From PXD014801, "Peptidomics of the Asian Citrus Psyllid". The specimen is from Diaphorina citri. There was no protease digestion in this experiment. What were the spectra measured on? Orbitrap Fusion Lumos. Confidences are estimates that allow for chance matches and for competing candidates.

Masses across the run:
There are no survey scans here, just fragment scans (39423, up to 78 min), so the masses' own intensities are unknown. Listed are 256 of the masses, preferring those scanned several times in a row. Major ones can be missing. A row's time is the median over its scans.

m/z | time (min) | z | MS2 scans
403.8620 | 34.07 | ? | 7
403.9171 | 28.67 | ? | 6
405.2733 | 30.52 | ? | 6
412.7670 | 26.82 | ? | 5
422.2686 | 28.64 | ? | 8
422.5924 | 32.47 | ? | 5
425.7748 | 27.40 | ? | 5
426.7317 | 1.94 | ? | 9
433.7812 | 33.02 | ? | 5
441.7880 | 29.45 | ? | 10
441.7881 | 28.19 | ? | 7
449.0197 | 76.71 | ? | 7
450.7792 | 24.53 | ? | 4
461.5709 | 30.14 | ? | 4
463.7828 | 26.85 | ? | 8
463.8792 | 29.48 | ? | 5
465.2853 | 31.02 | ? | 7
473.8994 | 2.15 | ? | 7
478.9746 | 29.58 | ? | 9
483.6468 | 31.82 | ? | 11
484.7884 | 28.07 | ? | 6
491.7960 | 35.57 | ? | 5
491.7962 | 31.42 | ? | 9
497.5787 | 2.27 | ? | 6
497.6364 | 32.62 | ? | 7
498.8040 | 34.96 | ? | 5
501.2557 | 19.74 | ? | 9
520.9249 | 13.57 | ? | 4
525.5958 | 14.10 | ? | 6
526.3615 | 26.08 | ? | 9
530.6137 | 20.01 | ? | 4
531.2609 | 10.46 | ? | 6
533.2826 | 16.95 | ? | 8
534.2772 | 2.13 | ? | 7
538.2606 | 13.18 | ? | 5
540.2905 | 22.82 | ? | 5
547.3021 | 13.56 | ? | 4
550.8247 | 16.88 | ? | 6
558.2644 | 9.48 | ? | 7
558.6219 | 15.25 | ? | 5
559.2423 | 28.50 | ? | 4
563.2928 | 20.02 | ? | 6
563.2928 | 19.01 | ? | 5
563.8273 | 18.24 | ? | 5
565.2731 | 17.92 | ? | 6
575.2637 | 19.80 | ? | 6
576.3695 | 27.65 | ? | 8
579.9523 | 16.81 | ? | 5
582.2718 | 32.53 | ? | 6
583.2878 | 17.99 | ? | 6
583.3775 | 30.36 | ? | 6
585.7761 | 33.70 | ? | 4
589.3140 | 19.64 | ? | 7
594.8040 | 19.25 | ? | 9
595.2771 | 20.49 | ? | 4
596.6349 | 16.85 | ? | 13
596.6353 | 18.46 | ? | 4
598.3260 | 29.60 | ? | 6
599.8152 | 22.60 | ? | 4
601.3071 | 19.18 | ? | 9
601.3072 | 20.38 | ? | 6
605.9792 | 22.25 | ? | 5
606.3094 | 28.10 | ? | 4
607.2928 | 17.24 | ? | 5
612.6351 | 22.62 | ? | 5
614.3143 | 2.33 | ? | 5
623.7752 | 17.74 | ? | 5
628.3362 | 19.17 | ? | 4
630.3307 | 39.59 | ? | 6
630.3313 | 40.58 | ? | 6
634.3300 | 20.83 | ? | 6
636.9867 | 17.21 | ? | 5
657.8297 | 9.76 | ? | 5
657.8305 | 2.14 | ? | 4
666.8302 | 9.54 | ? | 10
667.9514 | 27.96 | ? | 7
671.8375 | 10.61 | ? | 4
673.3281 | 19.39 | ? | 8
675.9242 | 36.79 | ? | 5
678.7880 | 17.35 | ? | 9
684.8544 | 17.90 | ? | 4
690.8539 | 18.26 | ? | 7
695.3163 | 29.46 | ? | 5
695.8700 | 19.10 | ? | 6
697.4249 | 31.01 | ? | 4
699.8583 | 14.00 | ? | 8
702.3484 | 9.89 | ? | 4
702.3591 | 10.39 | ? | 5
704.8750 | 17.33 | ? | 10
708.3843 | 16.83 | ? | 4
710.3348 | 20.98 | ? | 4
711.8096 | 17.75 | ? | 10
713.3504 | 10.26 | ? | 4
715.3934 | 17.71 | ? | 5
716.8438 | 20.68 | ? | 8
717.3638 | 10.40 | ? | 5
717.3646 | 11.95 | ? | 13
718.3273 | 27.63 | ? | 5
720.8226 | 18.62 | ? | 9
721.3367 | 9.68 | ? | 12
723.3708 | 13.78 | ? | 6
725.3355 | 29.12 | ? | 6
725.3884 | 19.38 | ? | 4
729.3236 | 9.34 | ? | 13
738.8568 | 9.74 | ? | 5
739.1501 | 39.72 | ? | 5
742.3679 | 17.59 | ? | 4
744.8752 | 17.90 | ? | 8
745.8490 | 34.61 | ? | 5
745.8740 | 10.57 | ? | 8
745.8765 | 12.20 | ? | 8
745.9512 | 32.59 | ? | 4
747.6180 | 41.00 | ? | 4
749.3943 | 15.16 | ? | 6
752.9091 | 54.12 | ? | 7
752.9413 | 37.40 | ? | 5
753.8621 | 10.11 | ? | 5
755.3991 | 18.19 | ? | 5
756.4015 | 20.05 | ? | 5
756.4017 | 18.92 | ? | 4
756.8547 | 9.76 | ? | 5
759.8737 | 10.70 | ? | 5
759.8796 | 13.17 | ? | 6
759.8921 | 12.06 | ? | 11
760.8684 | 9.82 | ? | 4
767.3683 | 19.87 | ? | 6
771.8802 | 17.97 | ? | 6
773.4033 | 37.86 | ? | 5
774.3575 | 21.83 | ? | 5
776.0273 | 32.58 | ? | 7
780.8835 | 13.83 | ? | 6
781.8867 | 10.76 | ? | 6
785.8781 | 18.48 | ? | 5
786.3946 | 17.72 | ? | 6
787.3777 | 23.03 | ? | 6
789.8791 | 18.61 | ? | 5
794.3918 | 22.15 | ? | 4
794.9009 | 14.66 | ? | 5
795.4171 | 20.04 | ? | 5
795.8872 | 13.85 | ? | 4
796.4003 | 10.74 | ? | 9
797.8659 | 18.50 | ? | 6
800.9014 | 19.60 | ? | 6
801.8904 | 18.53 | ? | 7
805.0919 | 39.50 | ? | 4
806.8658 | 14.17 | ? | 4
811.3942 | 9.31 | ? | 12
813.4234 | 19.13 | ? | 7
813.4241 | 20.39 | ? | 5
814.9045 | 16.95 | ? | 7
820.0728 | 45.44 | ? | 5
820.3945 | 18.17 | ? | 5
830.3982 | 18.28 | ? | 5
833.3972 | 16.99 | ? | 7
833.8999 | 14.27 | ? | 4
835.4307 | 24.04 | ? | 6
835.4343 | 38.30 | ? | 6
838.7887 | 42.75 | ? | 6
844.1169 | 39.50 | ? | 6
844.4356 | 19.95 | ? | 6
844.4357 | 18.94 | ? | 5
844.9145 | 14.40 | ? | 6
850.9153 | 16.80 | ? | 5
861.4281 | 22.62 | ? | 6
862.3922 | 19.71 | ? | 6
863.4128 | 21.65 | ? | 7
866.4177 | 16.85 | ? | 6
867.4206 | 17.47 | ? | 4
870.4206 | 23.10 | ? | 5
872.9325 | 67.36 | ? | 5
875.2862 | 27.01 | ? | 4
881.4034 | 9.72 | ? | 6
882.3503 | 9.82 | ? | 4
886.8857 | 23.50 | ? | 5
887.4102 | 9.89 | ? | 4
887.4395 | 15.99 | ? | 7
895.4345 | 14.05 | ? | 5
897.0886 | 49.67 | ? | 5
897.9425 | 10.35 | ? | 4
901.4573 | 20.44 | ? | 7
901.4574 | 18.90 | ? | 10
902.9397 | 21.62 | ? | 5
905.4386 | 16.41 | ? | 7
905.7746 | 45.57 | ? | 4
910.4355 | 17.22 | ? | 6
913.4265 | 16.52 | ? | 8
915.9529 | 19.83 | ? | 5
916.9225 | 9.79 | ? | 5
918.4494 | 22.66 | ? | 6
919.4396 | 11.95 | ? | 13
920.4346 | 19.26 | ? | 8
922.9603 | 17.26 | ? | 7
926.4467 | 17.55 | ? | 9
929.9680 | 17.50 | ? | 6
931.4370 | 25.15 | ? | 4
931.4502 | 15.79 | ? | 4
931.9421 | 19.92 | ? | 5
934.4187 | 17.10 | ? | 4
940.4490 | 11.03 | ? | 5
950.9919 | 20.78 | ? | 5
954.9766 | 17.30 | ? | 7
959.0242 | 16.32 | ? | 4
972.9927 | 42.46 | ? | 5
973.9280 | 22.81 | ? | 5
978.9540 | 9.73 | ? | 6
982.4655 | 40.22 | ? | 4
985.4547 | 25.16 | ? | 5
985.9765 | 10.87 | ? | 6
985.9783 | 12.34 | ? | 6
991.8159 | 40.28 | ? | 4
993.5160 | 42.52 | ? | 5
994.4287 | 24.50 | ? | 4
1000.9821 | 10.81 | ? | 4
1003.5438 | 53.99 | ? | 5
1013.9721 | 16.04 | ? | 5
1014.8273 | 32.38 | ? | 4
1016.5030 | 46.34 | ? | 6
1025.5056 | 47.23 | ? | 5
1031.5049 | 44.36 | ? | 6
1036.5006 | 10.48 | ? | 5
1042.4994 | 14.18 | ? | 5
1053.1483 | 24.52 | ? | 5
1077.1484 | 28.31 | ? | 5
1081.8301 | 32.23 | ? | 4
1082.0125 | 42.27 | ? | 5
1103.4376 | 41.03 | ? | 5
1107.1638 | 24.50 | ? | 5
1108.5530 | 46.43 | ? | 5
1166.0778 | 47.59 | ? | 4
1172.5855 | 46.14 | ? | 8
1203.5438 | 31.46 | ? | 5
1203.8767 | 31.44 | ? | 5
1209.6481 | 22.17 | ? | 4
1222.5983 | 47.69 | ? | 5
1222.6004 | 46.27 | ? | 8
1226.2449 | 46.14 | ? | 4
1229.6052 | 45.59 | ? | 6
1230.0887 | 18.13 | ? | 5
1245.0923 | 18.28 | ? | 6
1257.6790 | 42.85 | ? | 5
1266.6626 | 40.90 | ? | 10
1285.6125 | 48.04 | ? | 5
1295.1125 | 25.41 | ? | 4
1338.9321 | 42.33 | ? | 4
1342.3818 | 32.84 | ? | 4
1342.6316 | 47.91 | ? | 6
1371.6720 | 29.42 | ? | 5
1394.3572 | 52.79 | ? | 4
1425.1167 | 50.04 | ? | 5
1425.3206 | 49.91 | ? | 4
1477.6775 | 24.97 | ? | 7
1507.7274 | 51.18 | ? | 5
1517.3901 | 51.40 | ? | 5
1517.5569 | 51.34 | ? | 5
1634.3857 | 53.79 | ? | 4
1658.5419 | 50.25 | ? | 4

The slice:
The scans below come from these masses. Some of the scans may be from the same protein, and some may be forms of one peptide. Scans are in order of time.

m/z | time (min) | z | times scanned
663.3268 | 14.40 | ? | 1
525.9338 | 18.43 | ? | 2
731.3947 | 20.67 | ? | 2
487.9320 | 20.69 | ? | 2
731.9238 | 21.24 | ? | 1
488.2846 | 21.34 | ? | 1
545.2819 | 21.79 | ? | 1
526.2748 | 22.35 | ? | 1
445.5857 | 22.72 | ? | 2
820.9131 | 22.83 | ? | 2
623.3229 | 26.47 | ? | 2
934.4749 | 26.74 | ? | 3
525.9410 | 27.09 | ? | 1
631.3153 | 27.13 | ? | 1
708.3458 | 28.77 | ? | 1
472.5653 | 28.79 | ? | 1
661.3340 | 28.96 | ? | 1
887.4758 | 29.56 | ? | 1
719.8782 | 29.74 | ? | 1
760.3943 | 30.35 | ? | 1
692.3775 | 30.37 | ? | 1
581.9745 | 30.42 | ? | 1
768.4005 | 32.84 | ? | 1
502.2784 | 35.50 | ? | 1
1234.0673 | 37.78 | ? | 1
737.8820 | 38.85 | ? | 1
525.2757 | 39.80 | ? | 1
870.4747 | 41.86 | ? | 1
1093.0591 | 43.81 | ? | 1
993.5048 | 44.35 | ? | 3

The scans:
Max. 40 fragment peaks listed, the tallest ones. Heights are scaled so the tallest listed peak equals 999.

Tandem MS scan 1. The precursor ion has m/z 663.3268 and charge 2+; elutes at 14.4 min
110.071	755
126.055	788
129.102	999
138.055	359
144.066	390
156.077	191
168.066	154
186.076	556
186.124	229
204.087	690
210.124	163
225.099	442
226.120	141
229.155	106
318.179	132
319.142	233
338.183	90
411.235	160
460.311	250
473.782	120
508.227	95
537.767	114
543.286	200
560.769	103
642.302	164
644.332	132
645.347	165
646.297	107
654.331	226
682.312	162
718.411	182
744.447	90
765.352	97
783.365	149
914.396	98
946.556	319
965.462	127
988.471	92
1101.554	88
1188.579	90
Annotation: [(318.179, "y3"), (543.286, "y5"), (644.332, "y6"), (988.471, "y10"), (1101.554, "y11"), (1188.579, "y12"), (225.099, "b2"), (338.183, "b3"), (682.312, "b7"), (783.365, "b8"), (765.352, "b8-H2O"), (654.331, "precursor-H2O^2+"), (411.235, "PQGK internal"), (110.071, "imm. H")]
Peptide: HSISAADTPQGKN
Confidence: 99%

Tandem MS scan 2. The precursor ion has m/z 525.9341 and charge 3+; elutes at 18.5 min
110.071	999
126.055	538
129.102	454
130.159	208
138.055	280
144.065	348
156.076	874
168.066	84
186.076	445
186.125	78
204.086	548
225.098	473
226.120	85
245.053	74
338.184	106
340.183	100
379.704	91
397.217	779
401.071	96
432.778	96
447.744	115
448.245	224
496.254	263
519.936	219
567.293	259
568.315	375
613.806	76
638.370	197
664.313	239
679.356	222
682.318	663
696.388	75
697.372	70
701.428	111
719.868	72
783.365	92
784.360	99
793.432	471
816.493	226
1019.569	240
Against scan 1, this peptide measures about 250.14 Da heavier. Shared peaks include scan 1's b2, b3, b7 and b8. Shifted by that mass: scan 1's y3 to 568.315 (y5 here), y5 to 793.432 (y7 here).
Annotation: [(156.076, "y1"), (568.315, "y5"), (696.388, "y6"), (793.432, "y7"), (397.217, "y7^2+"), (447.744, "y8^2+"), (719.868, "y14^2+"), (225.098, "b2"), (338.184, "b3"), (496.254, "b5"), (567.293, "b6"), (682.318, "b7"), (783.365, "b8"), (679.356, "y6-NH3"), (340.183, "y6-NH3^2+"), (664.313, "b7-H2O"), (519.936, "precursor-H2O^3+"), (186.125, "GK internal"), (226.120, "PQ internal"), (110.071, "imm. H")]
Peptide: HSISAADTPQGKNLH
Confidence: 99%

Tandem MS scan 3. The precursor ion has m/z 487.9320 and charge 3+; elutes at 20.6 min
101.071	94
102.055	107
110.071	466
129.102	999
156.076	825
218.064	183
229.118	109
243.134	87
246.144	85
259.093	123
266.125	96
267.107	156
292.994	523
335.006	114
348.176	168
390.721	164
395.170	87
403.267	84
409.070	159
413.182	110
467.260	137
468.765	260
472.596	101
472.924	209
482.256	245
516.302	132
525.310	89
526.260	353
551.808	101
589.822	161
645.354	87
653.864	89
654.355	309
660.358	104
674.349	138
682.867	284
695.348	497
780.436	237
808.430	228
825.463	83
Annotation: [(156.076, "y1"), (413.182, "y3"), (526.260, "y4"), (654.355, "y5"), (682.867, "y11^2+"), (695.348, "b6"), (348.176, "b6^2+"), (808.430, "b7"), (468.765, "b8^2+"), (525.310, "b9^2+"), (589.822, "b10^2+"), (653.864, "b11^2+"), (266.125, "y2-H2O"), (267.107, "y2-NH3"), (395.170, "y3-H2O"), (674.349, "y11-NH3^2+"), (516.302, "b9-H2O^2+"), (780.436, "a7"), (482.256, "precursor-NH3^3+"), (243.134, "IE internal"), (101.071, "imm. Q"), (102.055, "imm. E"), (110.071, "imm. H")]
Peptide: PPRETNIKIEQH
Confidence: 99%

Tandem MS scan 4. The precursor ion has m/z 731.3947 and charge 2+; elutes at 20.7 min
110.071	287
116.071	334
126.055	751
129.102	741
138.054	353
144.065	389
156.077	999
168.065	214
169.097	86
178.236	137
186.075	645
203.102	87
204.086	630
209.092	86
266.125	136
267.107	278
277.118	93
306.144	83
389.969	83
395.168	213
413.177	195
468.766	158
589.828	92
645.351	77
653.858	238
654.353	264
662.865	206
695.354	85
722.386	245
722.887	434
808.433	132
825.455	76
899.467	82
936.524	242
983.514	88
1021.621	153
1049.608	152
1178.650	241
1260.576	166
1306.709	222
Same neutral mass as scan 3, in a different charge state and at about the same time. Shared peaks include scan 3's b7, b8^2+, b10^2+, b11^2+, y1, y3 and y5.
Annotation: [(156.077, "y1"), (413.177, "y3"), (654.353, "y5"), (808.433, "b7"), (936.524, "b8"), (468.766, "b8^2+"), (1049.608, "b9"), (1178.650, "b10"), (589.828, "b10^2+"), (1306.709, "b11"), (653.858, "b11^2+"), (266.125, "y2-H2O"), (267.107, "y2-NH3"), (395.168, "y3-H2O"), (645.351, "b11-NH3^2+"), (722.386, "precursor-H2O^2+"), (110.071, "imm. H")]
Peptide: PPRETNIKIEQH
Confidence: 99%

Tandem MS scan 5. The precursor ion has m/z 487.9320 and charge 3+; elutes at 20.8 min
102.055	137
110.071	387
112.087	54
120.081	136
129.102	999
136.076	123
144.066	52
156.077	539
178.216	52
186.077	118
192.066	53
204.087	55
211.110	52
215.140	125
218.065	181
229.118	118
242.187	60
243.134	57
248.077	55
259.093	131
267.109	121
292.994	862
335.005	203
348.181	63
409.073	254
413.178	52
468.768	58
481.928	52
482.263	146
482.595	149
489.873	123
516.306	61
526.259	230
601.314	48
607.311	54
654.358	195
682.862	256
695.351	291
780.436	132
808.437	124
Same precursor as scan 3 and at about the same time. Recurring here: scan 3's b6^2+, b7, b8^2+, y1, y3, y4, y5 and y11^2+.
Annotation: [(156.077, "y1"), (413.178, "y3"), (526.259, "y4"), (654.358, "y5"), (682.862, "y11^2+"), (695.351, "b6"), (348.181, "b6^2+"), (808.437, "b7"), (468.768, "b8^2+"), (267.109, "y2-NH3"), (516.306, "b9-H2O^2+"), (780.436, "a7"), (481.928, "precursor-H2O^3+"), (482.263, "precursor-NH3^3+"), (102.055, "imm. E"), (110.071, "imm. H"), (112.087, "imm. R-NH3"), (482.595, "precursor-NH3^3+ isotope")]
Peptide: PPRETNIKIEQH
Confidence: 99%

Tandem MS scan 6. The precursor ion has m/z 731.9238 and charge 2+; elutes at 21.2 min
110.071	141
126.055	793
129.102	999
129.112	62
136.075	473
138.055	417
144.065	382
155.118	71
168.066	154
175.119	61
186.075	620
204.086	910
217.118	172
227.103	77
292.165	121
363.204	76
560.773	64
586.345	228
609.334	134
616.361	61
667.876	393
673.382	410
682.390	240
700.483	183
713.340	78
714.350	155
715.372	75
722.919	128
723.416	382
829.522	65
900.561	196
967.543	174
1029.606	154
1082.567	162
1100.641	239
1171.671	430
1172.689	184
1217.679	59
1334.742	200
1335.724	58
Annotation: [(700.483, "y6"), (829.522, "y7"), (900.561, "y8"), (1029.606, "y9"), (1100.641, "y10"), (1171.671, "y11"), (586.345, "y11^2+"), (1334.742, "y12"), (667.876, "y12^2+"), (292.165, "b2"), (363.204, "b3"), (609.334, "b11^2+"), (673.382, "b12^2+"), (722.919, "precursor-H2O^2+"), (723.416, "precursor-NH3^2+"), (129.112, "imm. R"), (136.075, "imm. Y")]
Peptide: KYAAEAEKRGLKV
Confidence: 99%

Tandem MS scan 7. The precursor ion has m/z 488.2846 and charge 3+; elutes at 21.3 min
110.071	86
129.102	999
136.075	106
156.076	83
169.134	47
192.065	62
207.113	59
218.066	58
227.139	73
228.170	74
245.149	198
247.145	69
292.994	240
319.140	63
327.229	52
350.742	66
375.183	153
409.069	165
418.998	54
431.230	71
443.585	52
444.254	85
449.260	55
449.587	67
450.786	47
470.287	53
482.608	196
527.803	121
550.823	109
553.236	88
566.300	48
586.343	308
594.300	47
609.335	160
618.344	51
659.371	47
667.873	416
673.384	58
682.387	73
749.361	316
Same neutral mass as scan 6, at another charge and at about the same time. Recurring here: that scan's b11^2+, b12^2+, y11^2+ and y12^2+.
Annotation: [(350.742, "y6^2+"), (450.786, "y8^2+"), (550.823, "y10^2+"), (586.343, "y11^2+"), (667.873, "y12^2+"), (609.335, "b11^2+"), (673.384, "b12^2+"), (228.170, "y2-H2O"), (482.608, "precursor-NH3^3+"), (136.075, "imm. Y")]
Peptide: KYAAEAEKRGLKV
Confidence: 99%

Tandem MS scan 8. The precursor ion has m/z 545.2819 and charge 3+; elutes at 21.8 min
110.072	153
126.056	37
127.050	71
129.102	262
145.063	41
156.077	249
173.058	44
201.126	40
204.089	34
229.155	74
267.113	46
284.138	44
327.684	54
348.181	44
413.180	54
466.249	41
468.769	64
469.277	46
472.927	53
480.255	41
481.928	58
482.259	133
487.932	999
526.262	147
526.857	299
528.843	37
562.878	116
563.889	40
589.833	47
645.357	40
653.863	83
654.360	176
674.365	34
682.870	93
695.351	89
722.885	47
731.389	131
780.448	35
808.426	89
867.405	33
Compared with scan 4, the neutral mass is about 172.05 Da heavier. Recurring here: that scan's y1, y3 and y5.
Annotation: [(156.077, "y1"), (284.138, "y2"), (413.180, "y3"), (526.262, "y4"), (654.360, "y5"), (327.684, "y5^2+"), (682.870, "y11^2+"), (731.389, "y12^2+"), (487.932, "y12^3+"), (173.058, "b2"), (867.405, "b8"), (267.113, "y2-NH3"), (674.365, "y11-NH3^2+"), (722.885, "y12-NH3^2+"), (145.063, "a2"), (480.255, "PPRE internal"), (695.351, "PPRETN internal"), (110.072, "imm. H")]
Peptide: GDPPRETNIKIEQH
Confidence: 99%

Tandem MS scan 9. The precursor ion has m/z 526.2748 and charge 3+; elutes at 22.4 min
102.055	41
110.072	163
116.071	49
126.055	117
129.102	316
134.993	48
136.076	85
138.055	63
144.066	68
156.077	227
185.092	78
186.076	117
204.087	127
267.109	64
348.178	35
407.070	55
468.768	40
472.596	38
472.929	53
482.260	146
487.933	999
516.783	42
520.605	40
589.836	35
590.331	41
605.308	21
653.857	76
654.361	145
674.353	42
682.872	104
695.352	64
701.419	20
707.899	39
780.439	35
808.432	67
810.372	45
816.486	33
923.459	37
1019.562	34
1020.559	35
Compared with scan 8, the neutral mass is about 57.02 Da lighter. Recurring here: scan 8's y1, y5, y11^2+ and y12^3+. Shifted by that mass: that scan's b8 to 810.372 (b7 here).
Annotation: [(156.077, "y1"), (654.361, "y5"), (682.872, "y11^2+"), (487.933, "y12^3+"), (810.372, "b7"), (923.459, "b8"), (267.109, "y2-NH3"), (674.353, "y11-NH3^2+"), (185.092, "a2"), (520.605, "precursor-NH3^3+"), (695.352, "PPRETN internal"), (102.055, "imm. E"), (110.072, "imm. H")]
Peptide: DPPRETNIKIEQH
Confidence: 90%

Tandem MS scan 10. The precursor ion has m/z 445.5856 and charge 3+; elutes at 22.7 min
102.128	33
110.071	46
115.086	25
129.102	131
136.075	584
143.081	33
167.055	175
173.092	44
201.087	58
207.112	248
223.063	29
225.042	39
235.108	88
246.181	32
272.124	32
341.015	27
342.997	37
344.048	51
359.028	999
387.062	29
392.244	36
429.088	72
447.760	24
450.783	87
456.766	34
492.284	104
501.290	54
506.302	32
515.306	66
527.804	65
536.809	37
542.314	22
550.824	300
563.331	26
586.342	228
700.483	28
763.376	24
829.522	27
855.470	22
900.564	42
Relative to scan 7, the neutral mass is about 128.10 Da lighter. Recurring here: scan 7's y8^2+, y10^2+ and y11^2+.
Annotation: [(246.181, "y2"), (700.483, "y6"), (829.522, "y7"), (900.564, "y8"), (450.783, "y8^2+"), (515.306, "y9^2+"), (550.824, "y10^2+"), (586.342, "y11^2+"), (235.108, "b2"), (506.302, "y9-H2O^2+"), (542.314, "y10-NH3^2+"), (207.112, "a2"), (115.086, "AA-CO internal"), (143.081, "AA internal"), (173.092, "AE-CO internal"), (201.087, "AE internal"), (272.124, "AAE internal"), (136.075, "imm. Y")]
Peptide: YAAEAEKRGLKV
Confidence: 99%

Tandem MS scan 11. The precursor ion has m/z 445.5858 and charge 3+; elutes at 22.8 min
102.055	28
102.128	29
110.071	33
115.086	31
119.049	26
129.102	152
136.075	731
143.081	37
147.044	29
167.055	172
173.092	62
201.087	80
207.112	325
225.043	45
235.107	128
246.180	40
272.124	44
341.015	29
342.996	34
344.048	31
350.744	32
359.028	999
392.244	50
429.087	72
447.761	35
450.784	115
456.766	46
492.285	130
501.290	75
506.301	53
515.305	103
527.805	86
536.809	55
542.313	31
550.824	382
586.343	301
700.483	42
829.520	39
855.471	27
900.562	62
Same precursor as scan 10 and at about the same time. Recurring here: scan 10's y2, y6, y7, y8, y8^2+, y9^2+, y10^2+ and y11^2+.
Annotation: [(246.180, "y2"), (700.483, "y6"), (350.744, "y6^2+"), (829.520, "y7"), (900.562, "y8"), (450.784, "y8^2+"), (515.305, "y9^2+"), (550.824, "y10^2+"), (586.343, "y11^2+"), (235.107, "b2"), (506.301, "y9-H2O^2+"), (542.313, "y10-NH3^2+"), (207.112, "a2"), (115.086, "AA-CO internal"), (143.081, "AA internal"), (173.092, "AE-CO internal"), (201.087, "AE internal"), (272.124, "AAE internal"), (102.055, "imm. E"), (136.075, "imm. Y")]
Peptide: YAAEAEKRGLKV
Confidence: 99%

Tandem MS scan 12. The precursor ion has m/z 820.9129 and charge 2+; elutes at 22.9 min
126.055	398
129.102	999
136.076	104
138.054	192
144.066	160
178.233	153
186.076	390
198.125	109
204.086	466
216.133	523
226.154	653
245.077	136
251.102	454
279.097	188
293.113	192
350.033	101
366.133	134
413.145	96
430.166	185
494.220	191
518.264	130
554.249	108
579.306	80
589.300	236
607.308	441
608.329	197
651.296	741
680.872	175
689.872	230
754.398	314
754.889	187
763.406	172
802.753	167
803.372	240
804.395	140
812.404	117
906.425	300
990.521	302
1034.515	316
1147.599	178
Annotation: [(554.249, "y4"), (651.296, "y5"), (906.425, "y8"), (1034.515, "y9"), (1147.599, "y10"), (763.406, "y13^2+"), (279.097, "b2"), (366.133, "b3"), (494.220, "b4"), (607.308, "b5"), (990.521, "b9"), (608.329, "b11^2+"), (689.872, "b12^2+"), (754.398, "b13^2+"), (245.077, "y2-H2O"), (754.889, "y13-NH3^2+"), (589.300, "b5-H2O"), (680.872, "b12-H2O^2+"), (251.102, "a2"), (812.404, "precursor-NH3^2+"), (198.125, "SK-H2O internal"), (216.133, "SK internal"), (226.154, "PK internal"), (293.113, "YE internal"), (518.264, "PKYE internal"), (136.076, "imm. Y")]
Peptide: DYSKIKSPAPKYED
Confidence: 99%

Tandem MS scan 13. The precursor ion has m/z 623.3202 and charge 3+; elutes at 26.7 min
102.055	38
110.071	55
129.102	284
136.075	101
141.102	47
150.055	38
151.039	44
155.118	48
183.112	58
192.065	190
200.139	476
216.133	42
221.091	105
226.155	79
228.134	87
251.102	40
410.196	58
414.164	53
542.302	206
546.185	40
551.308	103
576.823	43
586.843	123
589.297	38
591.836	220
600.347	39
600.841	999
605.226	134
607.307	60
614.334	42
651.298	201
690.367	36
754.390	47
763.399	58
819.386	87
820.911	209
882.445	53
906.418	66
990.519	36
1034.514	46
Against scan 12, the neutral mass is about 227.13 Da heavier. Recurring here: scan 12's y5, y8, y9 and y13^2+.
Annotation: [(651.298, "y5"), (819.386, "y7"), (410.196, "y7^2+"), (906.418, "y8"), (1034.514, "y9"), (763.399, "y13^2+"), (820.911, "y14^2+"), (228.134, "b2"), (754.390, "y13-H2O^2+"), (200.139, "a2"), (102.055, "imm. E"), (136.075, "imm. Y")]
Peptide: NIDYSKIKSPAPKYED
Confidence: 90%

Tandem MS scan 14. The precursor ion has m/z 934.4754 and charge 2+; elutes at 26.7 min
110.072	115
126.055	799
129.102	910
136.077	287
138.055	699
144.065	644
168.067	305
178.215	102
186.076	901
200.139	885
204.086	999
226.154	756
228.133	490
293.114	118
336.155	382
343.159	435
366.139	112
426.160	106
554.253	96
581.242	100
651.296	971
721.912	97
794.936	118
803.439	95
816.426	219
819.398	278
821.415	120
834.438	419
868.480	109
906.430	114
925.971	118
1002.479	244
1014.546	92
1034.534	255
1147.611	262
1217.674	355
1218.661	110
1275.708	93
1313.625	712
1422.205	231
Same neutral mass as scan 13, at another charge and at about the same time. The peaks in common include that scan's b2, y5, y7, y8 and y9.
Annotation: [(426.160, "y3"), (554.253, "y4"), (651.296, "y5"), (819.398, "y7"), (906.430, "y8"), (1034.534, "y9"), (1147.611, "y10"), (1275.708, "y11"), (228.133, "b2"), (343.159, "b3"), (834.438, "b7"), (1217.674, "b11"), (721.912, "b13^2+"), (803.439, "b14^2+"), (816.426, "b7-H2O"), (794.936, "b14-NH3^2+"), (200.139, "a2"), (925.971, "precursor-NH3^2+"), (136.077, "imm. Y")]
Peptide: NIDYSKIKSPAPKYED
Confidence: 99%

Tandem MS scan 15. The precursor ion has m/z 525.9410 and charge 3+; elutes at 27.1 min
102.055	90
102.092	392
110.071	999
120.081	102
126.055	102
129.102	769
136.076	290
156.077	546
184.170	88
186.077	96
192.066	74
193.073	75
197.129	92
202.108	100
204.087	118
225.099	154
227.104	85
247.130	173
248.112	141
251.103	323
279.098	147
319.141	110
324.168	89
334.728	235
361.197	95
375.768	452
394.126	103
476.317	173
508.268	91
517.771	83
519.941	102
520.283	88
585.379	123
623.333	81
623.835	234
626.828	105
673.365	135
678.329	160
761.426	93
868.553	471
Annotation: [(156.077, "y1"), (319.141, "y2"), (678.329, "y5"), (626.828, "y11^2+"), (225.099, "b2"), (324.168, "b3"), (520.283, "b5"), (761.426, "b8"), (202.108, "b4-H2O^2+"), (519.941, "precursor-H2O^3+"), (110.071, "imm. H"), (136.076, "imm. Y")]
Peptide: HSVPVVAAHPVYYH
Confidence: 95%

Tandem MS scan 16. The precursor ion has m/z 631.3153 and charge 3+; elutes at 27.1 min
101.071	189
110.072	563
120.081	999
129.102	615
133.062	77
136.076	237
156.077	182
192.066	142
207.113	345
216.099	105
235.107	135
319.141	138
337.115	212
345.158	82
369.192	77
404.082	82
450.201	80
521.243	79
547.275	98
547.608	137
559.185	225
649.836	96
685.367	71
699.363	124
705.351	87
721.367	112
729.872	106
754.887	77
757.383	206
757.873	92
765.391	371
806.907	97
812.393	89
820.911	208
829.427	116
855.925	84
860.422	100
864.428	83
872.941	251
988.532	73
Annotation: [(133.062, "y1"), (369.192, "y3"), (860.422, "y7"), (988.532, "y8"), (729.872, "y12^2+"), (765.391, "y13^2+"), (829.427, "y14^2+"), (872.941, "y15^2+"), (235.107, "b2"), (721.367, "y12-NH3^2+"), (820.911, "y14-NH3^2+"), (864.428, "y15-NH3^2+"), (345.158, "b3-H2O"), (207.113, "a2"), (216.099, "SQ internal"), (101.071, "imm. Q"), (110.072, "imm. H"), (120.081, "imm. F")]
Peptide: FSQAQDNIKKFSEHVN
Confidence: 99%

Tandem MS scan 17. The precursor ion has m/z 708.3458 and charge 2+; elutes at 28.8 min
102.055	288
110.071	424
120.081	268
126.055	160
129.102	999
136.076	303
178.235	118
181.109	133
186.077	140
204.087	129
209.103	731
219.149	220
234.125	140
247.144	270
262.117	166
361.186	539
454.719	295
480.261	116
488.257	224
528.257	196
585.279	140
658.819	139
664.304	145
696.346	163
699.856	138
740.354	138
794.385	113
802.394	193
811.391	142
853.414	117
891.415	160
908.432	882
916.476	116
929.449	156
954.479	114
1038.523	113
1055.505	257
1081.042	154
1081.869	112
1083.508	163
Annotation: [(488.257, "y5"), (740.354, "y7"), (811.391, "y8"), (908.432, "y9"), (454.719, "y9^2+"), (1055.505, "y10"), (528.257, "y10^2+"), (585.279, "y11^2+"), (658.819, "y12^2+"), (247.144, "b2"), (361.186, "b3"), (891.415, "y9-NH3"), (219.149, "a2"), (181.109, "AH-CO internal"), (209.103, "AH internal"), (234.125, "FN-CO internal"), (262.117, "FN internal"), (110.071, "imm. H"), (120.081, "imm. F")]
Peptide: VFNFPAHDGAARN
Confidence: 99%

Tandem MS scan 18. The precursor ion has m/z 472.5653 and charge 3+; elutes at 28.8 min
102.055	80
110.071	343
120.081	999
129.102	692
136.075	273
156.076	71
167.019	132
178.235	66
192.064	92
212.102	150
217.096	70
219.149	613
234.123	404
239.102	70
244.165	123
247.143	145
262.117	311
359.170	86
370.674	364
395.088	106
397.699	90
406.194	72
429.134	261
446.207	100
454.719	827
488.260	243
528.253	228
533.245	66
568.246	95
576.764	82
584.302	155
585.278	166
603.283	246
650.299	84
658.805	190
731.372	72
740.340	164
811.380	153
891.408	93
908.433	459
Same neutral mass as scan 17, at another charge and at about the same time. The peaks in common include scan 17's y5, y7, y8, y9, y9^2+, y10^2+, y11^2+ and y12^2+.
Annotation: [(488.260, "y5"), (603.283, "y6"), (740.340, "y7"), (370.674, "y7^2+"), (811.380, "y8"), (406.194, "y8^2+"), (908.433, "y9"), (454.719, "y9^2+"), (528.253, "y10^2+"), (585.278, "y11^2+"), (658.805, "y12^2+"), (247.143, "b2"), (891.408, "y9-NH3"), (446.207, "y9-NH3^2+"), (576.764, "y11-NH3^2+"), (650.299, "y12-NH3^2+"), (219.149, "a2"), (234.123, "FN-CO internal"), (262.117, "FN internal"), (359.170, "NFP internal"), (110.071, "imm. H"), (120.081, "imm. F")]
Peptide: VFNFPAHDGAARN
Confidence: 99%

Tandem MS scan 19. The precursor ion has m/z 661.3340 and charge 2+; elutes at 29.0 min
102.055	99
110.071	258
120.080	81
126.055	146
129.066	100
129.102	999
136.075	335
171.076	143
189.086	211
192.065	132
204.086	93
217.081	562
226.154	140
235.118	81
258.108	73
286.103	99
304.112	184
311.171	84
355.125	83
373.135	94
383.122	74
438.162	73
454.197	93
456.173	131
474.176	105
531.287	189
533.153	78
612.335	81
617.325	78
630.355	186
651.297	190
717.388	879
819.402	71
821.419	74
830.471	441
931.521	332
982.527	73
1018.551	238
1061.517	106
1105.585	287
Annotation: [(531.287, "y4"), (630.355, "y5"), (717.388, "y6"), (830.471, "y7"), (931.521, "y8"), (1018.551, "y9"), (1105.585, "y10"), (217.081, "b2"), (304.112, "b3"), (1061.517, "b10"), (286.103, "b3-H2O"), (373.135, "b4-H2O"), (474.176, "b5-H2O"), (189.086, "a2"), (102.055, "imm. E")]
Peptide: TDSSTISVRNIE
Confidence: 99%

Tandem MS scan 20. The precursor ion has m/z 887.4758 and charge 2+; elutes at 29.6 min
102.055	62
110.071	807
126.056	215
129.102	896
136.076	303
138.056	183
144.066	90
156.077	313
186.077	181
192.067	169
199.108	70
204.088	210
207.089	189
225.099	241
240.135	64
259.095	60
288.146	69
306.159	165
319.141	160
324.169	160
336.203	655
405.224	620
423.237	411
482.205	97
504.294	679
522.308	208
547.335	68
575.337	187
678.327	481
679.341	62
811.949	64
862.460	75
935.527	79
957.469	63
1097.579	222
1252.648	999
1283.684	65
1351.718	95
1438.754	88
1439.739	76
Against scan 15, the neutral mass is about 198.14 Da heavier. Shared peaks include that scan's y1, y2 and y5. Moved by the same mass: that scan's b2 to 423.237 (b4 here), b3 to 522.308 (b5 here).
Annotation: [(156.077, "y1"), (319.141, "y2"), (482.205, "y3"), (678.327, "y5"), (957.469, "y8"), (1252.648, "y11"), (1351.718, "y12"), (1438.754, "y13"), (336.203, "b3"), (423.237, "b4"), (522.308, "b5"), (405.224, "b4-H2O"), (504.294, "b5-H2O"), (207.089, "HS-H2O internal"), (225.099, "HS internal"), (306.159, "AHP internal"), (324.169, "VHS internal"), (110.071, "imm. H"), (136.076, "imm. Y")]
Peptide: VVHSVPVVAAHPVYYH
Confidence: 99%

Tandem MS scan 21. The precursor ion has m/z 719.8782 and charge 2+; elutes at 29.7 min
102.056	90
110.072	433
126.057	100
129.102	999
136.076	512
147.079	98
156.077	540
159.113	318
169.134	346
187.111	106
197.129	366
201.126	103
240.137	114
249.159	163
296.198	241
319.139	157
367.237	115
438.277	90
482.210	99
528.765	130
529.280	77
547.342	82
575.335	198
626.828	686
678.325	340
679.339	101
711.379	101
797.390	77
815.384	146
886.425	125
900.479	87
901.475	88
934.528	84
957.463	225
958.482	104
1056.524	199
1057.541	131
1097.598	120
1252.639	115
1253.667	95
Against scan 15, the neutral mass is about 137.06 Da lighter. Recurring here: that scan's y1, y2, y5 and y11^2+. Shifted by that mass: that scan's b3 to 187.111 (b2 here).
Annotation: [(156.077, "y1"), (319.139, "y2"), (482.210, "y3"), (678.325, "y5"), (815.384, "y6"), (886.425, "y7"), (957.463, "y8"), (1056.524, "y9"), (528.765, "y9^2+"), (1252.639, "y11"), (626.828, "y11^2+"), (187.111, "b2"), (159.113, "a2"), (169.134, "VP-CO internal"), (197.129, "VP internal"), (296.198, "VPV internal"), (367.237, "PVVA internal"), (110.072, "imm. H"), (136.076, "imm. Y")]
Peptide: SVPVVAAHPVYYH
Confidence: 99%

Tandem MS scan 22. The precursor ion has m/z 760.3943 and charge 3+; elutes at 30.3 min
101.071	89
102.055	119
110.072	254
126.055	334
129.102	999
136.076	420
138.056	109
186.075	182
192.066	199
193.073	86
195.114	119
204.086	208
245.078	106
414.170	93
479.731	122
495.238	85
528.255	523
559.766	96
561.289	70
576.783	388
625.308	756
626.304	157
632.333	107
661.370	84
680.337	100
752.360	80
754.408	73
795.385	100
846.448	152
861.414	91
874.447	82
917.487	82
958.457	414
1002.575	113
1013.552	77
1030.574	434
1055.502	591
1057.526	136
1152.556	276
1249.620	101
Annotation: [(561.289, "y5"), (632.333, "y6"), (861.414, "y9"), (958.457, "y10"), (479.731, "y10^2+"), (1055.502, "y11"), (528.255, "y11^2+"), (1152.556, "y12"), (576.783, "y12^2+"), (1249.620, "y13"), (625.308, "y13^2+"), (1030.574, "b11"), (661.370, "b14^2+"), (680.337, "y15-H2O^2+"), (1013.552, "b11-NH3"), (1002.575, "a11"), (754.408, "precursor-H2O^3+"), (195.114, "PP internal"), (245.078, "DE internal"), (101.071, "imm. Q"), (102.055, "imm. E"), (136.076, "imm. Y")]
Peptide: IAKLYQGAGGAPPPPGGDAGKDEL
Confidence: 90%

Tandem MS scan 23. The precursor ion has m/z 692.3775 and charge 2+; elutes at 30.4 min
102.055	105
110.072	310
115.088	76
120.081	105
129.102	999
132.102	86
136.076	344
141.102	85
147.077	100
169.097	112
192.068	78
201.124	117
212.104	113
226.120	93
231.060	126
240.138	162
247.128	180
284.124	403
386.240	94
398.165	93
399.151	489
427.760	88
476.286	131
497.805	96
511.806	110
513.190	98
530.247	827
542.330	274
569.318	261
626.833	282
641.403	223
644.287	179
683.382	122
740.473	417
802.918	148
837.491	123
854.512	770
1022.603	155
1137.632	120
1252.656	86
Annotation: [(132.102, "y1"), (247.128, "y2"), (530.247, "y5"), (644.287, "y6"), (386.240, "b3"), (542.330, "b5"), (641.403, "b6"), (740.473, "b7"), (854.512, "b8"), (427.760, "b8^2+"), (476.286, "b9^2+"), (1022.603, "b10"), (511.806, "b10^2+"), (1137.632, "b11"), (569.318, "b11^2+"), (1252.656, "b12"), (626.833, "b12^2+"), (240.138, "b2-H2O"), (837.491, "b8-NH3"), (141.102, "PA-CO internal"), (169.097, "PA internal"), (212.104, "NP internal"), (231.060, "DD internal"), (284.124, "PAD internal"), (398.165, "NPAD internal"), (399.151, "PADD internal"), (102.055, "imm. E")]
Peptide: KEKGVVVNPADDI
Confidence: 99%

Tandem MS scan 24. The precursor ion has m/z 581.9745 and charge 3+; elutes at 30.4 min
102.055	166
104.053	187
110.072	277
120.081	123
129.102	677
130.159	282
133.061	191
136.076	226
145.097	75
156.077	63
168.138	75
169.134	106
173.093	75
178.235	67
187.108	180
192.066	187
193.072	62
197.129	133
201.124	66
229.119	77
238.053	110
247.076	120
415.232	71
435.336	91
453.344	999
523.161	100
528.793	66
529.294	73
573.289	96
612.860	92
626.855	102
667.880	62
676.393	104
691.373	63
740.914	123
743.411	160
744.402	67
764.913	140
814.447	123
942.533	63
Annotation: [(133.061, "y1"), (173.093, "b2"), (743.411, "b7"), (814.447, "b8"), (942.533, "b9"), (528.793, "b10^2+"), (626.855, "b12^2+"), (676.393, "b13^2+"), (740.914, "b14^2+"), (667.880, "b13-NH3^2+"), (145.097, "a2"), (102.055, "imm. E"), (104.053, "imm. M"), (529.294, "b10^2+ isotope")]
Peptide: ATDSRIVAKNPVVEMD-[-0.9840]
Confidence: 99%

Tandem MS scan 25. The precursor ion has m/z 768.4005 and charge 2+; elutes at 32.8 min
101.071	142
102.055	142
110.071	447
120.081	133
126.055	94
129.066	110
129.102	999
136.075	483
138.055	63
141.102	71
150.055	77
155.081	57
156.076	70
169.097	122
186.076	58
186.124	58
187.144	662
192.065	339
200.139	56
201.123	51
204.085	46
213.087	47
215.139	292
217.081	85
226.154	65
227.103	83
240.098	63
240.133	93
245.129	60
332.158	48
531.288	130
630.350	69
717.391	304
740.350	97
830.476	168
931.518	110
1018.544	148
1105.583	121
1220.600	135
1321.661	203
Compared with scan 19, the neutral mass is about 214.13 Da heavier. Recurring here: scan 19's y4, y5, y6, y7, y8, y9 and y10.
Annotation: [(531.288, "y4"), (630.350, "y5"), (717.391, "y6"), (830.476, "y7"), (931.518, "y8"), (1018.544, "y9"), (1105.583, "y10"), (1220.600, "y11"), (1321.661, "y12"), (215.139, "b2"), (187.144, "a2"), (102.055, "imm. E")]
Peptide: TLTDSSTISVRNIE
Confidence: 99%

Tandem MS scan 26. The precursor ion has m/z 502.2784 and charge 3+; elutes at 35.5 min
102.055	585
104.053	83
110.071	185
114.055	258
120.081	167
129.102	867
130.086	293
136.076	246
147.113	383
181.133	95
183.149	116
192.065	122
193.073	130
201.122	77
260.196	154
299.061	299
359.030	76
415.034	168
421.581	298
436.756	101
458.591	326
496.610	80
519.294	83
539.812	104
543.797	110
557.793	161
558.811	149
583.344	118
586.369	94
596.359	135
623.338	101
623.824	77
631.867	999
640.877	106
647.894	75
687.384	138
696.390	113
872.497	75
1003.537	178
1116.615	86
Annotation: [(147.113, "y1"), (260.196, "y2"), (519.294, "y8^2+"), (583.344, "y9^2+"), (631.867, "y10^2+"), (421.581, "y10^3+"), (696.390, "y11^2+"), (114.055, "b1"), (557.793, "b9^2+"), (129.102, "y1-H2O"), (130.086, "y1-NH3"), (687.384, "y11-H2O^2+"), (102.055, "imm. E"), (104.053, "imm. M"), (120.081, "imm. F")]
Peptide: [+42.0106]-AEPKERTFLMIK
Confidence: 99%

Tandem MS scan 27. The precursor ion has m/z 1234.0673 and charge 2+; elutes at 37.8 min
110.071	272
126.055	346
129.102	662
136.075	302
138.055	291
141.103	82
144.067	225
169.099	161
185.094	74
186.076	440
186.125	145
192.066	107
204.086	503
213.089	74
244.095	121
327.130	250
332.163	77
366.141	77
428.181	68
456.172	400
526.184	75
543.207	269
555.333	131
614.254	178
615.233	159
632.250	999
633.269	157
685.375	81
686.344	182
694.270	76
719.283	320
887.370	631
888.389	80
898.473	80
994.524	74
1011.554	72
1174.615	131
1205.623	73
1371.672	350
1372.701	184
Annotation: [(632.250, "y6"), (719.283, "y7"), (887.370, "y9"), (555.333, "b5"), (898.473, "b8"), (1011.554, "b9"), (1174.615, "b10"), (615.233, "y6-NH3"), (994.524, "b9-NH3"), (186.125, "a2"), (327.130, "PDN internal"), (456.172, "PDNE internal"), (543.207, "PDNES internal"), (136.075, "imm. Y")]
Peptide: NVNKVDDLIYEYNPASPDNESA
Confidence: 90%

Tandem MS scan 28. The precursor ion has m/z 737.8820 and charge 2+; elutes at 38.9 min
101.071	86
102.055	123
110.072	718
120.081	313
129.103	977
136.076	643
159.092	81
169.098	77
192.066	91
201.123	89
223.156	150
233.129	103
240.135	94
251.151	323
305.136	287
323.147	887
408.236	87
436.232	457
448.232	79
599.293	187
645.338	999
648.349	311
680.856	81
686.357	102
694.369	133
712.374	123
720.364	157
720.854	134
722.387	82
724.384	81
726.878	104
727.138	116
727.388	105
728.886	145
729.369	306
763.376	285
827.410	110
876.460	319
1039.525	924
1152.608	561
Annotation: [(448.232, "y3"), (648.349, "y5"), (763.376, "y6"), (876.460, "y7"), (1039.525, "y8"), (1152.608, "y9"), (645.338, "y10^2+"), (680.856, "y11^2+"), (323.147, "b3"), (436.232, "b4"), (599.293, "b5"), (712.374, "b6"), (827.410, "b7"), (305.136, "b3-H2O"), (694.369, "b6-H2O"), (408.236, "a4"), (729.369, "precursor-NH3^2+"), (201.123, "SI internal"), (223.156, "HL-CO internal"), (251.151, "HL internal"), (110.072, "imm. H"), (136.076, "imm. Y"), (159.092, "imm. W")]
Peptide: NAHLYLDSISWR
Confidence: 90%

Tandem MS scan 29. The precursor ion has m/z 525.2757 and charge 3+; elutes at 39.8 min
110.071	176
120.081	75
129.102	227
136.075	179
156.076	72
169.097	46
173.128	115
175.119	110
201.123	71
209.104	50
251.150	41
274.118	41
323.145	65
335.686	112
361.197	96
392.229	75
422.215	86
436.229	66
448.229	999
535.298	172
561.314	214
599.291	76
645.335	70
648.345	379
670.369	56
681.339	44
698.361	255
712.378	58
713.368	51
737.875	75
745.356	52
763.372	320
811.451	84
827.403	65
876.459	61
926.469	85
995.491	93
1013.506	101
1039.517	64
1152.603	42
Compared with scan 28, this peptide measures about 99.06 Da heavier. The peaks in common include scan 28's y3, y5, y6, y7, y8, y9 and y10^2+. Moved by the same mass: that scan's b4 to 535.298 (b5 here), b5 to 698.361 (b6 here), b7 to 926.469 (b8 here).
Annotation: [(175.119, "y1"), (361.197, "y2"), (448.229, "y3"), (561.314, "y4"), (648.345, "y5"), (763.372, "y6"), (876.459, "y7"), (1039.517, "y8"), (1152.603, "y9"), (645.335, "y10^2+"), (737.875, "y12^2+"), (422.215, "b4"), (535.298, "b5"), (698.361, "b6"), (811.451, "b7"), (926.469, "b8"), (1013.506, "b9"), (745.356, "y6-H2O"), (681.339, "b6-NH3"), (995.491, "b9-H2O"), (670.369, "a6"), (173.128, "SI-CO internal"), (201.123, "SI internal"), (209.104, "AH internal"), (251.150, "HL internal"), (274.118, "SW internal"), (323.145, "NAH internal"), (436.229, "NAHL internal"), (110.071, "imm. H"), (136.075, "imm. Y")]
Peptide: VNAHLYLDSISWR
Confidence: 99%

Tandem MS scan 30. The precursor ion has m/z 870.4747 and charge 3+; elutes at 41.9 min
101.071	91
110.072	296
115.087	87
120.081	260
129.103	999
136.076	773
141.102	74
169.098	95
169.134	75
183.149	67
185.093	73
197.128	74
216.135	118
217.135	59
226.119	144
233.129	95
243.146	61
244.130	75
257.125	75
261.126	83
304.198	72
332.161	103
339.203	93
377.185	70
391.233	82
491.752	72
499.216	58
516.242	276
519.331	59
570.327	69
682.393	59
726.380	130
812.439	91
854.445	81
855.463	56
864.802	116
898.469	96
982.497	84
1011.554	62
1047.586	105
Annotation: [(304.198, "y3"), (391.233, "y4"), (519.331, "y5"), (682.393, "y6"), (898.469, "y8"), (1011.554, "y9"), (570.327, "y10^2+"), (1047.586, "y18^2+"), (243.146, "b2"), (516.242, "b5"), (726.380, "b7"), (854.445, "b8"), (982.497, "b9"), (491.752, "b9^2+"), (226.119, "b2-NH3"), (499.216, "b5-NH3"), (864.802, "precursor-NH3^3+"), (216.135, "KS internal"), (244.130, "DK internal"), (257.125, "QQ internal"), (339.203, "PIQ internal"), (101.071, "imm. Q"), (120.081, "imm. F"), (136.076, "imm. Y")]
Peptide: KNASDPIQQLFLDKLSEYKSKSA-[-0.9840]
Confidence: 90%

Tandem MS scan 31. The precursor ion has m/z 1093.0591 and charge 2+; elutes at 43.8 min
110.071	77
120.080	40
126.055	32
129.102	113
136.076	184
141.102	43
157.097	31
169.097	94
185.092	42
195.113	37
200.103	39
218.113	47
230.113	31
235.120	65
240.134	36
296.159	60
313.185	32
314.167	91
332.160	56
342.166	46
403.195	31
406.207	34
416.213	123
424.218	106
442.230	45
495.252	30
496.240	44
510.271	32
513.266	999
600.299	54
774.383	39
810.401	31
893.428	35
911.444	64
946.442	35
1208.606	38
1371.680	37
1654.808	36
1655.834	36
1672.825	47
Annotation: [(218.113, "y2"), (416.213, "y4"), (513.266, "y5"), (600.299, "y6"), (235.120, "b2"), (810.401, "b7"), (911.444, "b8"), (1208.606, "b11"), (1371.680, "b12"), (1672.825, "b15"), (200.103, "y2-H2O"), (495.252, "y5-H2O"), (496.240, "y5-NH3"), (314.167, "b3-H2O"), (893.428, "b8-H2O"), (1654.808, "b15-H2O"), (157.097, "PS-CO internal"), (185.092, "PS internal"), (195.113, "PP internal"), (230.113, "TQ internal"), (296.159, "PPT internal"), (424.218, "PPTQ internal"), (510.271, "PPICV internal"), (110.071, "imm. H"), (136.076, "imm. Y")]
Peptide: HPPICVYTPSLYLTSPPTQA
Confidence: 90%

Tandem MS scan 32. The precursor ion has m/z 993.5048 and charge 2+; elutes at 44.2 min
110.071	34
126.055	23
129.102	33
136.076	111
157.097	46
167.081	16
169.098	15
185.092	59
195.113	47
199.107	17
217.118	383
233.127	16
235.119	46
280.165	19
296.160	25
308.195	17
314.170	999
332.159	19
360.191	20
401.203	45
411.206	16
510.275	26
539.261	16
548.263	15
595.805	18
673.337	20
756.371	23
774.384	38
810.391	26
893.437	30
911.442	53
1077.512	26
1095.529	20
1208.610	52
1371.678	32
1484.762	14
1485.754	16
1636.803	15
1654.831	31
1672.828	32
Compared with scan 31, this peptide measures about 199.11 Da lighter. The peaks in common include scan 31's b2, b7, b8, b11, b12 and b15.
Annotation: [(217.118, "y2"), (314.170, "y3"), (401.203, "y4"), (1654.831, "y15"), (235.119, "b2"), (548.263, "b5"), (810.391, "b7"), (911.442, "b8"), (1095.529, "b10"), (1208.610, "b11"), (1371.678, "b12"), (1484.762, "b13"), (1672.828, "b15"), (199.107, "y2-H2O"), (296.160, "y3-H2O"), (1636.803, "y15-H2O"), (893.437, "b8-H2O"), (1077.512, "b10-H2O"), (539.261, "b10-H2O^2+"), (595.805, "b11-H2O^2+"), (157.097, "PS-CO internal"), (167.081, "PS-H2O internal"), (185.092, "PS internal"), (195.113, "PP internal"), (308.195, "PPI internal"), (411.206, "PPIC internal"), (510.275, "PPICV internal"), (673.337, "PPICVY internal"), (110.071, "imm. H"), (136.076, "imm. Y"), (1485.754, "b13 isotope")]
Peptide: HPPICVYTPSLYLTSPPT
Confidence: 99%

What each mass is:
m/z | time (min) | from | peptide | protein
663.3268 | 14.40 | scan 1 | HSISAADTPQGKN | Uncharacterized protein LOC103513319 (A0A1S3D806)
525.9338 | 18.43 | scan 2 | HSISAADTPQGKNLH | Uncharacterized protein LOC103513319 (A0A1S3D806)
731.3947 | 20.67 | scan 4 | PPRETNIKIEQH | Protein lethal(2)essential for life-like (A0A1S3DSB7)
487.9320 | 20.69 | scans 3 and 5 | PPRETNIKIEQH | Protein lethal(2)essential for life-like (A0A1S3DSB7)
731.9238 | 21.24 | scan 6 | KYAAEAEKRGLKV | CSP4
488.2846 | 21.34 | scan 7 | KYAAEAEKRGLKV | CSP4
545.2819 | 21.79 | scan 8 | GDPPRETNIKIEQH | Protein lethal(2)essential for life-like (A0A1S3DSB7)
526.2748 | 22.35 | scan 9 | DPPRETNIKIEQH | Protein lethal(2)essential for life-like (A0A1S3DSB7)
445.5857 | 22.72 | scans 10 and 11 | YAAEAEKRGLKV | CSP4
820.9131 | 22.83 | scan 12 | DYSKIKSPAPKYED | Putative mitochondrial NADH dehydrogenase (Ubiquinone) 1 alpha subcomplex (Q0PXZ1)
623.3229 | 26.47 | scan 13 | NIDYSKIKSPAPKYED | Putative mitochondrial NADH dehydrogenase (Ubiquinone) 1 alpha subcomplex (Q0PXZ1)
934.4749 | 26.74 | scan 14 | NIDYSKIKSPAPKYED | Putative mitochondrial NADH dehydrogenase (Ubiquinone) 1 alpha subcomplex (Q0PXZ1)
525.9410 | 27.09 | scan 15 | HSVPVVAAHPVYYH | Uncharacterized protein LOC103524954 isoform X1 (A0A3Q0III8)
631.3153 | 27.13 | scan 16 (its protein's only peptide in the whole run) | FSQAQDNIKKFSEHVN | Uncharacterized protein LOC108252078 (A0A1S4E8J2) (rests on one peptide)
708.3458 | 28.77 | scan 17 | VFNFPAHDGAARN | Uncharacterized protein LOC103513319 (A0A1S3D806)
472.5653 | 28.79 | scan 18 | VFNFPAHDGAARN | Uncharacterized protein LOC103513319 (A0A1S3D806)
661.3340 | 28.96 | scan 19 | TDSSTISVRNIE | Uncharacterized protein LOC113469268 (A0A3Q0J7F0)
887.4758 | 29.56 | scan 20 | VVHSVPVVAAHPVYYH | Uncharacterized protein LOC103524954 isoform X1 (A0A3Q0III8)
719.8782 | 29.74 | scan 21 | SVPVVAAHPVYYH | Uncharacterized protein LOC103524954 isoform X1 (A0A3Q0III8)
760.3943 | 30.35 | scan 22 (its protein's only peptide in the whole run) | IAKLYQGAGGAPPPPGGDAGKDEL | LOW QUALITY PROTEIN: endoplasmic reticulum chaperone BiP-like (A0A1S3D8X3) (rests on one peptide)
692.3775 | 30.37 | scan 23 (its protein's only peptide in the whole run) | KEKGVVVNPADDI | Uncharacterized protein LOC103513571 (A0A1S3D8H4) (rests on one peptide)
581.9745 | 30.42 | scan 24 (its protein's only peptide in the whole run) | ATDSRIVAKNPVVEMD-[-0.9840] | isocitrate dehydrogenase (NADP(+)) (A0A3Q0JEQ3) (rests on one peptide)
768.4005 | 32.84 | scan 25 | TLTDSSTISVRNIE | Uncharacterized protein LOC113469268 (A0A3Q0J7F0)
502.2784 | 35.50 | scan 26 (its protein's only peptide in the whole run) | [+42.0106]-AEPKERTFLMIK | Nucleoside diphosphate kinase (A0A1S3DHQ1) (rests on one peptide)
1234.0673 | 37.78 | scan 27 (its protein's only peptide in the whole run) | NVNKVDDLIYEYNPASPDNESA | Vitellogenin-A1-like (A0A3Q0JK51) (rests on one peptide)
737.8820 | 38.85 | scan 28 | NAHLYLDSISWR | Uncharacterized protein LOC113469268 (A0A3Q0J7F0)
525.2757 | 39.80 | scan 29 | VNAHLYLDSISWR | Uncharacterized protein LOC113469268 (A0A3Q0J7F0)
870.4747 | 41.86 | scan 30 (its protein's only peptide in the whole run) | KNASDPIQQLFLDKLSEYKSKSA-[-0.9840] | ATP synthase-coupling factor 6, mitochondrial-like (A0A3Q0IP69) (rests on one peptide)
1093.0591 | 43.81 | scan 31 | HPPICVYTPSLYLTSPPTQA | Uncharacterized protein LOC113469268 (A0A3Q0J7F0)
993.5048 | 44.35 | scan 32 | HPPICVYTPSLYLTSPPT | Uncharacterized protein LOC113469268 (A0A3Q0J7F0)

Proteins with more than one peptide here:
- Scans 1, 2, 17 and 18: 3 peptides of Uncharacterized protein LOC103513319 (LOC103513319, A0A1S3D806). These scans cover residues 32-46 and 61-73 of its 115 residues.
- Scans 3, 4, 5, 8 and 9: 3 peptides of Protein lethal(2)essential for life-like (LOC103523529, A0A1S3DSB7). These scans cover residues 148-161 of its 161 residues.
- Scans 6, 7, 10 and 11: 2 peptides of Chemosensory protein 4 (CSP4, A0A7T3R153). These scans cover residues 141-153 of its 153 residues.
- Scans 12, 13 and 14: 2 peptides of Putative mitochondrial NADH dehydrogenase (Ubiquinone) 1 alpha subcomplex (Q0PXZ1). These scans cover residues 69-84 of its 84 residues.
- Scans 15, 20 and 21: 3 peptides of Uncharacterized protein LOC103524954 isoform X1 (LOC103524954, A0A3Q0III8). These scans cover residues 76-91 of its 91 residues.
- Scans 19, 25, 28, 29, 31 and 32: 6 peptides of Uncharacterized protein LOC113469268 (LOC113469268, A0A3Q0J7F0). These scans cover residues 20-39, 239-252 and 452-464 of its 553 residues.